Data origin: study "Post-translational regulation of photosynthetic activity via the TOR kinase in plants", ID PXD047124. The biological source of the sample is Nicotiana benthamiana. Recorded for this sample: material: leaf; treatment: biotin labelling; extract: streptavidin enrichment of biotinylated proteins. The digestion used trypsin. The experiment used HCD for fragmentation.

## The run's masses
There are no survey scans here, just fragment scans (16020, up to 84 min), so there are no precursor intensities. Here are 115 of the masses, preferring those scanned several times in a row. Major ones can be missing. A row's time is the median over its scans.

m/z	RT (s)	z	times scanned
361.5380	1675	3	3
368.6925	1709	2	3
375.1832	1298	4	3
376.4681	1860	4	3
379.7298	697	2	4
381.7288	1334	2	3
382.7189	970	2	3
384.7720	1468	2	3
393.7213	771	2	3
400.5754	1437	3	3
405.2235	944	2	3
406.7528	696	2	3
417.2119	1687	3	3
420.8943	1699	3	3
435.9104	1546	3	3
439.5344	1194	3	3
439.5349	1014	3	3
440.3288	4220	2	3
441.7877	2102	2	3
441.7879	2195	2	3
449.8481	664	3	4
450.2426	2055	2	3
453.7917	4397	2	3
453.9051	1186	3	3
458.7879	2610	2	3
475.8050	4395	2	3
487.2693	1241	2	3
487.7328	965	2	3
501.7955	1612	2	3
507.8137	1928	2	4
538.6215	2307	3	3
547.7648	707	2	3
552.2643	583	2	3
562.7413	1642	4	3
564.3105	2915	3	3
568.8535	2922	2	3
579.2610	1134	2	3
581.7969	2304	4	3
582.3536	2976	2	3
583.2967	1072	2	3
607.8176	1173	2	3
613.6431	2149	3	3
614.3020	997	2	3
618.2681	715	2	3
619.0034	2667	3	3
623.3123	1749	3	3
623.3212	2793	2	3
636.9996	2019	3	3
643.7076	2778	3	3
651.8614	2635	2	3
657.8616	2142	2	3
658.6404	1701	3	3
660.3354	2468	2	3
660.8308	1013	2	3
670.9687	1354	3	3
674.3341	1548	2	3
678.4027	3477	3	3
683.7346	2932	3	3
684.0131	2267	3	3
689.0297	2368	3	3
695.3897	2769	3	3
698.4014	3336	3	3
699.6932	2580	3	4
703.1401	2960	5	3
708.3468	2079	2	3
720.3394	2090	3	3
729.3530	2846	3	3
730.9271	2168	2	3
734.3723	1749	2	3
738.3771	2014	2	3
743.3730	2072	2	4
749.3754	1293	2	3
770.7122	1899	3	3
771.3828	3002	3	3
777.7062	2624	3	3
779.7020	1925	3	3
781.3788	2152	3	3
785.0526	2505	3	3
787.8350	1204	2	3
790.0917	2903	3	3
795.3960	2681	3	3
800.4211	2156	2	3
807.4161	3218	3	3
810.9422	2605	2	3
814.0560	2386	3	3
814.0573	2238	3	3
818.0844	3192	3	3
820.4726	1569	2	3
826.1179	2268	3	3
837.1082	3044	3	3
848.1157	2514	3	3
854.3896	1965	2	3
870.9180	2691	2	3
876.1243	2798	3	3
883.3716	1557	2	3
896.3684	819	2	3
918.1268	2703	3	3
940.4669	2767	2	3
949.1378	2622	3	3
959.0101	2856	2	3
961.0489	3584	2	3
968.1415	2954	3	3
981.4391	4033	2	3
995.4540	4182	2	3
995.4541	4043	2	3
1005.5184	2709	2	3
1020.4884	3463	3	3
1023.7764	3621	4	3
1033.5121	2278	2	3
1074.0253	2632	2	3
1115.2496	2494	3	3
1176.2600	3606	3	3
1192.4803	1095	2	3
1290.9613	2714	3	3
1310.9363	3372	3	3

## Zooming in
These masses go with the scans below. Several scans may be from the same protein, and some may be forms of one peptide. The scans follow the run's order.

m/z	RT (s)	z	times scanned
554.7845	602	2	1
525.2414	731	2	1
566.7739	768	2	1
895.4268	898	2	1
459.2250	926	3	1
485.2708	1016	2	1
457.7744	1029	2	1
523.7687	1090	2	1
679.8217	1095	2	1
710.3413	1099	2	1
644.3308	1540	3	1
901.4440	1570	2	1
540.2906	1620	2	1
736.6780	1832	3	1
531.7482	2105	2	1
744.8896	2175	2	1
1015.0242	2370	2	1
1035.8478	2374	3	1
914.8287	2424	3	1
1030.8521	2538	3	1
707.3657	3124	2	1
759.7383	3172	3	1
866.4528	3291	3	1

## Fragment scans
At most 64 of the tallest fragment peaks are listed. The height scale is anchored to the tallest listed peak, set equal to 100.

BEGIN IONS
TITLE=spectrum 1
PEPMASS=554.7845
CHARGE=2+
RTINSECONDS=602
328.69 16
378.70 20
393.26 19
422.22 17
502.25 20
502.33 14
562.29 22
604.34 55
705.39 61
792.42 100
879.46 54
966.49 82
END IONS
Plausible peptides:
* AASSSTTLNTR, 99%
Source protein: Multiprotein-bridging factor 1b-like (LOC104233774, A0A1U7X763, Nicotiana sylvestris)
Assignments:
604.34 y5
705.39 y6
792.42 y7
879.46 y8
966.49 y9

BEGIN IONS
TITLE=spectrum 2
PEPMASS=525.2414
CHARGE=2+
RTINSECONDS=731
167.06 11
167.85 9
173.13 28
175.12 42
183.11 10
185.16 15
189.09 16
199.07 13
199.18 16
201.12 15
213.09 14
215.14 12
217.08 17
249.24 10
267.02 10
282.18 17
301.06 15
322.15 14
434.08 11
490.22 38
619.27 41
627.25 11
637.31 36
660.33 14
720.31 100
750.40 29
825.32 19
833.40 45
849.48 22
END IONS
Plausible peptides:
* DTLTEDEAR, 99%
Source protein: non-specific serine/threonine protein kinase (LOC104221844, A0A1U7VTR6, Nicotiana sylvestris)
Assignments:
175.12 y1
490.22 y4
619.27 y5
720.31 y6
833.40 y7
217.08 b2
199.07 b2-H2O
189.09 a2
215.14 internal TL

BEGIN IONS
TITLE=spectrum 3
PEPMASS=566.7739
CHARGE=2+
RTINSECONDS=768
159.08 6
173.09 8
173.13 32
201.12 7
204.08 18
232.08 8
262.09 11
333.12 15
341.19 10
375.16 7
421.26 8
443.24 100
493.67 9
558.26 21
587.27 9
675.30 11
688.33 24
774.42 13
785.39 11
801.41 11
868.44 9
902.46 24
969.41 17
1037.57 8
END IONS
Plausible peptides:
* TVM[Oxidation]NIDPGNR, 90%
Source protein: Uncharacterized transmembrane protein DDB_G0289901 (LOC104210960, A0A1U7UVL1, Nicotiana sylvestris)
Assignments:
443.24 y4
558.26 y5
785.39 y7
201.12 b2
173.13 a2
262.09 internal M[Oxidation]N

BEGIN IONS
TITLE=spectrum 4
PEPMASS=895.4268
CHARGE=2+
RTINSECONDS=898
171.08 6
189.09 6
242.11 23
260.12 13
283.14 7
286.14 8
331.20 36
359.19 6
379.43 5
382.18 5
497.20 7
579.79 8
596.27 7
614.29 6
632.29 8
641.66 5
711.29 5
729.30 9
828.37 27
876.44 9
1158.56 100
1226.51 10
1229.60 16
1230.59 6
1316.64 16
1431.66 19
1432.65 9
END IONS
Plausible peptides:
* STAVDSAPGQSTEEVPSK, 90%
Source protein: Phosphatidylinositol 3,4,5-trisphosphate 3-phosphatase and dual-specificity protein phosphatase PTEN-like (LOC104210235, A0A1U7UMI0, Nicotiana sylvestris)
Assignments:
331.20 y3
876.44 y8
1158.56 y11
579.79 y11++
1229.60 y12
1316.64 y13
1431.66 y14
189.09 b2
260.12 b3
359.19 b4
632.29 b7
171.08 b2-H2O
242.11 b3-H2O
614.29 b7-H2O
283.14 internal PGQ
286.14 internal AVD

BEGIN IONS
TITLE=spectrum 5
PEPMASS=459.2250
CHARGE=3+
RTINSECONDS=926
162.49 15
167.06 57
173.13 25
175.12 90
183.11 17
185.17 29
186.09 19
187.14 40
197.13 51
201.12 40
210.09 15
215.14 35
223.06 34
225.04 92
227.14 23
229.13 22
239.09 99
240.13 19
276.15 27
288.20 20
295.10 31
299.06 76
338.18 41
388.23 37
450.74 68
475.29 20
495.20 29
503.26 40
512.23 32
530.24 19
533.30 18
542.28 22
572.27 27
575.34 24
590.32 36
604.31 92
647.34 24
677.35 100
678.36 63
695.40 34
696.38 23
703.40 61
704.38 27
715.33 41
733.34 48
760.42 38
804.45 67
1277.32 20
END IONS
Plausible peptides:
* QHTYIETDNVR, 99%
Source protein: Coatomer subunit delta (LOC104231067, A0A1U7WQT8, Nicotiana sylvestris)
Assignments:
175.12 y1
388.23 y3
503.26 y4
604.31 y5
733.34 y6
530.24 b4
715.33 y6-H2O
512.23 b4-H2O

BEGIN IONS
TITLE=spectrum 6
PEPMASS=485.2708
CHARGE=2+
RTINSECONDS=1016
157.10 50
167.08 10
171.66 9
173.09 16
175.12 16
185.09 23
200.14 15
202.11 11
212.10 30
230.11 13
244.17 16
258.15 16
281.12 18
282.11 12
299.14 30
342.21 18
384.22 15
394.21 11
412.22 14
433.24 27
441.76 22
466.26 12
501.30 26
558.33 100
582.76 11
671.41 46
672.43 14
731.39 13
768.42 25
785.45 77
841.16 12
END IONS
Plausible peptides:
* SPNLGGPSLK, 99%
Source protein: Uncharacterized transmembrane protein DDB_G0289901 (LOC104210960, A0A1U7UVL1, Nicotiana sylvestris)
Assignments:
501.30 y5
558.33 y6
671.41 y7
785.45 y8
441.76 y9++
185.09 b2
299.14 b3
412.22 b4
768.42 y8-NH3
384.22 y8-H2O++
433.24 y9-NH3++
167.08 b2-H2O
281.12 b3-H2O
282.11 b3-NH3
394.21 b4-H2O
157.10 a2
212.10 internal PN

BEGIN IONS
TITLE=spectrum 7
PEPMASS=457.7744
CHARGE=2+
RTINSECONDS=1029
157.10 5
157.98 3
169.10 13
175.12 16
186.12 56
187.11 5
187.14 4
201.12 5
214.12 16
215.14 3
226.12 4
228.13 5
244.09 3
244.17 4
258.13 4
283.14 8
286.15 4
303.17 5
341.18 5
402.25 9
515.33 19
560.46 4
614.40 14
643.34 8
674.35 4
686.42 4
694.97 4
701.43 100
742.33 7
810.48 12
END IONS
Plausible peptides:
* NVSVLVQR, 99%
Source protein: Uncharacterized transmembrane protein DDB_G0289901 (LOC104210960, A0A1U7UVL1, Nicotiana sylvestris)
Assignments:
175.12 y1
303.17 y2
402.25 y3
515.33 y4
614.40 y5
701.43 y6
214.12 b2
286.15 y2-NH3
283.14 b3-H2O
186.12 a2
169.10 internal VS-H2O
187.11 internal VS
228.13 internal VQ

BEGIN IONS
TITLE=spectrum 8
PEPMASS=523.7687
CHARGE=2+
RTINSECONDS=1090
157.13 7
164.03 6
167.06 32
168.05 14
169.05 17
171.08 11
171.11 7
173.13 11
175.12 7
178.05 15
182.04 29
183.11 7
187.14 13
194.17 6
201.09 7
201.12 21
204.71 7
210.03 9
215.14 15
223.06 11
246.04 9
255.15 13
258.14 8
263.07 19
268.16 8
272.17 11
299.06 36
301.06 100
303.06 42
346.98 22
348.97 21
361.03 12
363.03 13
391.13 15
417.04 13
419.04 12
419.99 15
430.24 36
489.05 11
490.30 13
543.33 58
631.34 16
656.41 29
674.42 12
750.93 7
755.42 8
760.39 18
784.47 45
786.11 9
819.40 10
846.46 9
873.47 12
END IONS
Plausible peptides:
* DM[Oxidation]QILSAPR, 99%
Source protein: Glycosyltransferase BC10 (LOC107830458, A0A1S4DJF4, Nicotiana tabacum)
Assignments:
175.12 y1
272.17 y2
430.24 y4
543.33 y5
656.41 y6
784.47 y7
263.07 b2
391.13 b3
255.15 y2-NH3

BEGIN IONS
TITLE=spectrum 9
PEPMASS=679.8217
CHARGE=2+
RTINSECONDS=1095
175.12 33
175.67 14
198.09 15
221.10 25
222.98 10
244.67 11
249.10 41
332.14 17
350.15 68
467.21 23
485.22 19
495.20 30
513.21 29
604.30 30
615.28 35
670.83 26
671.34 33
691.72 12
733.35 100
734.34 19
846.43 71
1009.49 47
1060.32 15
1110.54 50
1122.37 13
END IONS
Compared with scan 5, this peptide measures about 17.02 Da lighter. Recurring here: that scan's y1, y5 and y6. Shifted by that mass: that scan's b4 to 513.21.
Plausible peptides:
* [Gln->pyro-Glu]-QHTYIETDNVR, 99%
Source protein: Coatomer subunit delta (LOC104231067, A0A1U7WQT8, Nicotiana sylvestris)
Assignments:
175.12 y1
604.30 y5
733.35 y6
846.43 y7
1009.49 y8
1110.54 y9
249.10 b2
350.15 b3
513.21 b4
332.14 b3-H2O
495.20 b4-H2O
221.10 a2
485.22 a4

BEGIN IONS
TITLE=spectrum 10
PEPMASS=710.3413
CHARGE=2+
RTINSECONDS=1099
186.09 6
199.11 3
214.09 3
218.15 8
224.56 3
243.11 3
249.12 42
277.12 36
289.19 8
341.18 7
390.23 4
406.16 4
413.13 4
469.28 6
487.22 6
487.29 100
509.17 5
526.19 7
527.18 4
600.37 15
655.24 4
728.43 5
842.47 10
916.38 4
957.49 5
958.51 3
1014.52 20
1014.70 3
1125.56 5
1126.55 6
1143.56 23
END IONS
Plausible peptides:
* FEEGDNQIPTAAK, 99%
Source protein: non-specific serine/threonine protein kinase (LOC104221844, A0A1U7VTR6, Nicotiana sylvestris)
Assignments:
218.15 y2
289.19 y3
390.23 y4
487.29 y5
600.37 y6
728.43 y7
842.47 y8
957.49 y9
1014.52 y10
1143.56 y11
277.12 b2
406.16 b3
469.28 y5-H2O
1125.56 y11-H2O
249.12 a2
199.11 internal PT
243.11 internal NQ
341.18 internal PTAA

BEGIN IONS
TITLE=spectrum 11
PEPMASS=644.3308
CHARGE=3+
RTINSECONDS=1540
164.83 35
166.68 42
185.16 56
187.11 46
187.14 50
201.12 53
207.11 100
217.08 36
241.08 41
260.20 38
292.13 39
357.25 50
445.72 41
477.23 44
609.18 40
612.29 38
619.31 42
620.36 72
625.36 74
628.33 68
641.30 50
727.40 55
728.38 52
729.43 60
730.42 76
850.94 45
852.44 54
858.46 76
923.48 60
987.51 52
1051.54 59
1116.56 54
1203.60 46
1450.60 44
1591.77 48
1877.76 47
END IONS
Plausible peptides:
* KLADAEVSEEEQNNLLK picked at isotope +1, 99%
Source protein: non-specific serine/threonine protein kinase (LOC104221844, A0A1U7VTR6, Nicotiana sylvestris)
Assignments:
260.20 y2
187.14 y3++
729.43 y6
858.46 y7
987.51 y8
1116.56 y9
1203.60 y10
628.33 b6
727.40 b7

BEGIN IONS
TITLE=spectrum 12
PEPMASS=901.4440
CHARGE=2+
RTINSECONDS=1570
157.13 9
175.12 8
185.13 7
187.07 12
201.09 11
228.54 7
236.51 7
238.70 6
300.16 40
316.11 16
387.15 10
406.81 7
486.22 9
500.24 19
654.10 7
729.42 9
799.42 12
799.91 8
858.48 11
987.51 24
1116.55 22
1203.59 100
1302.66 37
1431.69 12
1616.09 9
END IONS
Plausible peptides:
* LADAEVSEEEQNNLLK, 99%
Source protein: non-specific serine/threonine protein kinase (LOC104221844, A0A1U7VTR6, Nicotiana sylvestris)
Assignments:
729.42 y6
858.48 y7
987.51 y8
1116.55 y9
1203.59 y10
1302.66 y11
1431.69 y12
185.13 b2
300.16 b3
500.24 b5
157.13 a2
187.07 internal AD
201.09 internal AE
316.11 internal DAE
387.15 internal EEQ

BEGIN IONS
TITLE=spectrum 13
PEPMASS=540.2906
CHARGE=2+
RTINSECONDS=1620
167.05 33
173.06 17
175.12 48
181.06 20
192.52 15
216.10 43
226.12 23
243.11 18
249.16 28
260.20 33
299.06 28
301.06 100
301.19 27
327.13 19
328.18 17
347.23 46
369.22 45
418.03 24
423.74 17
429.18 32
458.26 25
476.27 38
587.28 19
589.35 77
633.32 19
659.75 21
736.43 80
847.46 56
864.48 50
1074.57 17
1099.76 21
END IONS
Plausible peptides:
* TNQFLESLK, 99%
Source protein: Coatomer subunit delta (LOC104231067, A0A1U7WQT8, Nicotiana sylvestris)
Assignments:
260.20 y2
347.23 y3
476.27 y4
589.35 y5
736.43 y6
864.48 y7
216.10 b2
458.26 y4-H2O
847.46 y7-NH3
423.74 y7-H2O++
327.13 b3-NH3
587.28 b5-NH3
243.11 internal NQ

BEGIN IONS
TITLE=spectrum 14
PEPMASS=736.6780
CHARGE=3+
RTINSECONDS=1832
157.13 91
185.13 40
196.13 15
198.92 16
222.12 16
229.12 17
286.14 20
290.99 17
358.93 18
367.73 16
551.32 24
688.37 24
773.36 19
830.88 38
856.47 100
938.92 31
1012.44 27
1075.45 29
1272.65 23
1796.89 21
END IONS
Plausible peptides:
* ALFSEDSDASNSQPAHGSFLK, 90%
Source protein: non-specific serine/threonine protein kinase (LOC104221844, A0A1U7VTR6, Nicotiana sylvestris)
Assignments:
551.32 y5
688.37 y6
856.47 y8
1272.65 y12
773.36 y15++
830.88 y16++
938.92 y18++
1012.44 y19++
185.13 b2
157.13 a2

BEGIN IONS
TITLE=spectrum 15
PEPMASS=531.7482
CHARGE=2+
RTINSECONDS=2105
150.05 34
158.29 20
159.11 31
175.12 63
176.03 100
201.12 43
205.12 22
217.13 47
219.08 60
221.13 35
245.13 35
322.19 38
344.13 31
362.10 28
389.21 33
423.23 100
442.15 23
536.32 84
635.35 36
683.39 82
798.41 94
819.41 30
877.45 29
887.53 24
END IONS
Plausible peptides: unknown

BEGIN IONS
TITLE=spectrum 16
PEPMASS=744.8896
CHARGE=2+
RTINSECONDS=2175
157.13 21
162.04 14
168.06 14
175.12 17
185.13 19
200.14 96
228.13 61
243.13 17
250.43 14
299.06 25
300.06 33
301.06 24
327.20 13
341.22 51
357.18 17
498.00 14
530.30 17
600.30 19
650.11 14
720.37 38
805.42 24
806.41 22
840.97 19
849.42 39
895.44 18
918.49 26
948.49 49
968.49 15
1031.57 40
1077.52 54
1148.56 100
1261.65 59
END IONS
Plausible peptides:
* NLLAEVESNC[Carbamidomethyl]IVK, 99%
Source protein: non-specific serine/threonine protein kinase (LOC104221844, A0A1U7VTR6, Nicotiana sylvestris)
Assignments:
720.37 y6
849.42 y7
948.49 y8
1077.52 y9
1148.56 y10
1261.65 y11
228.13 b2
341.22 b3
200.14 a2
157.13 internal LA-CO
185.13 internal LA

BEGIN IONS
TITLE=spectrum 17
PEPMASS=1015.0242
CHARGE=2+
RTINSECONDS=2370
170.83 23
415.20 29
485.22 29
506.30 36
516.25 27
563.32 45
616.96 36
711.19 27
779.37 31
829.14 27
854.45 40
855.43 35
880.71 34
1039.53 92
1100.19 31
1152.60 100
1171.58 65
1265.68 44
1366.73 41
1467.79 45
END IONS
Plausible peptides:
* ATQNFTTILGQGSFGPVYK, 99%
Source protein: Probable leucine-rich repeat receptor-like serine/threonine-protein kinase At5g15730 isoform X1 (LOC104247311, A0A1U7YBS8, Nicotiana sylvestris)
Assignments:
506.30 y4
563.32 y5
854.45 y8
1039.53 y10
1152.60 y11
1265.68 y12
1366.73 y13
1467.79 y14
415.20 b4

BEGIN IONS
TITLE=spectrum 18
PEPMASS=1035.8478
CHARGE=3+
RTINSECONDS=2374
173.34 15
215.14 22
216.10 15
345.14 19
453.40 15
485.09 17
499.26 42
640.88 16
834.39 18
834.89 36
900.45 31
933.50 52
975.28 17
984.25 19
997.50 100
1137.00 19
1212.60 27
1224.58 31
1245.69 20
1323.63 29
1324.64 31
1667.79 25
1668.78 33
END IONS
Plausible peptides:
* ELTDEELASHVVTNEILNTPPVM[Oxidation]PESPK, 60%
Source protein: Glycosyltransferase BC10 (LOC107830458, A0A1S4DJF4, Nicotiana tabacum), if the peptide is right
Assignments:
900.45 y8
997.50 y9
499.26 y9++
1212.60 y11
1224.58 b11
1323.63 b12
1667.79 b15
834.39 b15++
933.50 y9-CH4SO
215.14 a2
216.10 internal TN
345.14 internal TNE
834.89 b15++ 13C
1324.64 b12 13C

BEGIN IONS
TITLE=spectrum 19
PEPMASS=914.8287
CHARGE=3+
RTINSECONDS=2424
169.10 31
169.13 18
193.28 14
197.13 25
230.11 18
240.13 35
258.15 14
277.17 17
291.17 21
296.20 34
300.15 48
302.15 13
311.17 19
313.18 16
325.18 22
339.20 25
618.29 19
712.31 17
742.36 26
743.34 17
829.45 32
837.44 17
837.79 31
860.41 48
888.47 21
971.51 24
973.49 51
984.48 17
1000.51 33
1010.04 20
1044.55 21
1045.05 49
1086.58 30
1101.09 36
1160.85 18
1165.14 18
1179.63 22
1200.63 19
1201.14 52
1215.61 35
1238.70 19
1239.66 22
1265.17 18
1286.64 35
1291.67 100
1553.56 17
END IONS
Plausible peptides:
* LTQAQLAQLINEKPQIIQEYESGK, 90%
Source protein: Multiprotein-bridging factor 1b-like (LOC104233774, A0A1U7X763, Nicotiana sylvestris)
Assignments:
291.17 y3
712.31 y6
1291.67 y11
888.47 y15++
1044.55 y18++
1101.09 y19++
1165.14 y20++
1200.63 y21++
1000.51 y17-NH3++
197.13 b2-H2O
325.18 b3-H2O
837.44 b8-NH3
339.20 internal PQI
1045.05 y18++ 13C
1201.14 y21++ 13C

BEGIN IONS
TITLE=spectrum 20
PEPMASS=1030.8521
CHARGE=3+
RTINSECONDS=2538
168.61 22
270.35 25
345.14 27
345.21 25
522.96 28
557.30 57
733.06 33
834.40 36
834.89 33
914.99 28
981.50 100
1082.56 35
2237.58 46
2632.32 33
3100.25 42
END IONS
Plausible peptides:
* ELTDEELASHVVTNEILNTPPVMPESPK picked at isotope +1, 60%
Source protein: Glycosyltransferase BC10 (LOC107830458, A0A1S4DJF4, Nicotiana tabacum), if the peptide is right
Assignments:
557.30 y5
981.50 y9
1082.56 y10
834.40 b15++
345.14 internal TNE

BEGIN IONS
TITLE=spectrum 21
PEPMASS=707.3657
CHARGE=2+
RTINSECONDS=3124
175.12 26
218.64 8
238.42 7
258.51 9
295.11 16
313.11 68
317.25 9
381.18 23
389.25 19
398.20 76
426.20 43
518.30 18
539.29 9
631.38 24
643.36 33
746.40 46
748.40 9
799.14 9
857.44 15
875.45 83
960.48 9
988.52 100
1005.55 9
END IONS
Plausible peptides:
* [Gln->pyro-Glu]-QSNILEDLETLR, 99%
Source protein: Coatomer subunit delta (LOC104231067, A0A1U7WQT8, Nicotiana sylvestris)
Assignments:
175.12 y1
389.25 y3
518.30 y4
631.38 y5
746.40 y6
875.45 y7
988.52 y8
313.11 b3
426.20 b4
539.29 b5
857.44 y7-H2O
295.11 b3-H2O
398.20 a4

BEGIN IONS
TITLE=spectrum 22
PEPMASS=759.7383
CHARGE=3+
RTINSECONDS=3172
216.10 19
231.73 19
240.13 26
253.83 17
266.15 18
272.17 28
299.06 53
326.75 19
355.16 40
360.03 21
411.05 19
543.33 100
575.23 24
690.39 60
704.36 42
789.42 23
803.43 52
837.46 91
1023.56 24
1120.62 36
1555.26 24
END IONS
Plausible peptides:
* SGALEFVVPAADPSVFFPISAR, 90%
Source protein: Coatomer subunit delta (LOC104231067, A0A1U7WQT8, Nicotiana sylvestris)
Assignments:
543.33 y5
272.17 y5++
690.39 y6
837.46 y7
1023.56 y9
1120.62 y10
216.10 b3
704.36 b7
803.43 b8
240.13 internal PAA
355.16 internal PAAD

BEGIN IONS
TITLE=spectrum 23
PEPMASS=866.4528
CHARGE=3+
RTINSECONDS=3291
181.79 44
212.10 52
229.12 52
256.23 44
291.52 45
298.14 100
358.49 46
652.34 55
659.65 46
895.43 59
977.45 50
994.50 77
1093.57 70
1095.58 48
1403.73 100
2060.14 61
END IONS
Plausible peptides:
* DISLPYALFTAPNVVVQDGSLGYR picked at isotope +2, 90%
Source protein: Lichenase (LOC107814806, A0A1S4C3P6, Nicotiana tabacum)
Assignments:
652.34 y6
895.43 y8
994.50 y9
1093.57 y10
229.12 b2
1403.73 b13
298.14 b3-H2O
212.10 internal PN

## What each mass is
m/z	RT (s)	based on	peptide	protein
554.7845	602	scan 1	AASSSTTLNTR	Multiprotein-bridging factor 1b-like (A0A1U7X763)
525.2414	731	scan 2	DTLTEDEAR	non-specific serine/threonine protein kinase (A0A1U7VTR6)
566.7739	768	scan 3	TVM[Oxidation]NIDPGNR	Uncharacterized transmembrane protein DDB_G0289901 (A0A1U7UVL1)
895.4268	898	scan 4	STAVDSAPGQSTEEVPSK	Phosphatidylinositol 3,4,5-trisphosphate 3-phosphatase and dual-specificity protein phosphatase PTEN-like (A0A1U7UMI0)
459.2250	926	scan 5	QHTYIETDNVR	Coatomer subunit delta (A0A1U7WQT8)
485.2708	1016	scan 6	SPNLGGPSLK	Uncharacterized transmembrane protein DDB_G0289901 (A0A1U7UVL1)
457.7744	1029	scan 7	NVSVLVQR	Uncharacterized transmembrane protein DDB_G0289901 (A0A1U7UVL1)
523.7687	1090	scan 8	DM[Oxidation]QILSAPR	Glycosyltransferase BC10 (A0A1S4DJF4)
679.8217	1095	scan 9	[Gln->pyro-Glu]-QHTYIETDNVR	Coatomer subunit delta (A0A1U7WQT8)
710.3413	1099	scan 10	FEEGDNQIPTAAK	non-specific serine/threonine protein kinase (A0A1U7VTR6)
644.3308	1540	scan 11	KLADAEVSEEEQNNLLK picked at isotope +1	non-specific serine/threonine protein kinase (A0A1U7VTR6)
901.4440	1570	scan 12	LADAEVSEEEQNNLLK	non-specific serine/threonine protein kinase (A0A1U7VTR6)
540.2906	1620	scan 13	TNQFLESLK	Coatomer subunit delta (A0A1U7WQT8)
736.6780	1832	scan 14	ALFSEDSDASNSQPAHGSFLK	non-specific serine/threonine protein kinase (A0A1U7VTR6)
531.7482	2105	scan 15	no label	-
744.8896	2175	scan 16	NLLAEVESNC[Carbamidomethyl]IVK	non-specific serine/threonine protein kinase (A0A1U7VTR6)
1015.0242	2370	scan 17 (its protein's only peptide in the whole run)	ATQNFTTILGQGSFGPVYK	Probable leucine-rich repeat receptor-like serine/threonine-protein kinase At5g15730 isoform X1 (A0A1U7YBS8) (rests on one peptide)
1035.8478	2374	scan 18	ELTDEELASHVVTNEILNTPPVM[Oxidation]PESPK (uncertain)	Glycosyltransferase BC10 (A0A1S4DJF4), if the peptide is right
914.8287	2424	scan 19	LTQAQLAQLINEKPQIIQEYESGK	Multiprotein-bridging factor 1b-like (A0A1U7X763)
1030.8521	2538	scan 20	ELTDEELASHVVTNEILNTPPVMPESPK picked at isotope +1 (uncertain)	Glycosyltransferase BC10 (A0A1S4DJF4), if the peptide is right
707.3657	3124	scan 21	[Gln->pyro-Glu]-QSNILEDLETLR	Coatomer subunit delta (A0A1U7WQT8)
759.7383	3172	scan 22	SGALEFVVPAADPSVFFPISAR	Coatomer subunit delta (A0A1U7WQT8)
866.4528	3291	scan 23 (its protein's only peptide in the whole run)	DISLPYALFTAPNVVVQDGSLGYR picked at isotope +2	Lichenase (A0A1S4C3P6) (rests on one peptide)

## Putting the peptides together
- Scans 1 and 19: 2 peptides of Multiprotein-bridging factor 1b-like (LOC104233774, A0A1U7X763, Nicotiana sylvestris). These scans cover residues 53-63 and 94-117 of its 140 residues.
- Scans 2, 10, 11, 12, 14 and 16: 6 peptides of non-specific serine/threonine protein kinase (LOC104221844, A0A1U7VTR6, Nicotiana sylvestris). These scans cover residues 82-98, 170-182, 213-221, 450-462 and 513-533 of its 547 residues.
- Scans 3, 6 and 7: 3 peptides of Uncharacterized transmembrane protein DDB_G0289901 (LOC104210960, A0A1U7UVL1, Nicotiana sylvestris). These scans cover residues 192-201, 465-472 and 491-500 of its 514 residues.
- Scans 5, 9, 13, 21 and 22: 4 peptides of Coatomer subunit delta (LOC104231067, A0A1U7WQT8, Nicotiana sylvestris). These scans cover residues 45-55, 73-84, 254-262 and 469-490 of its 530 residues.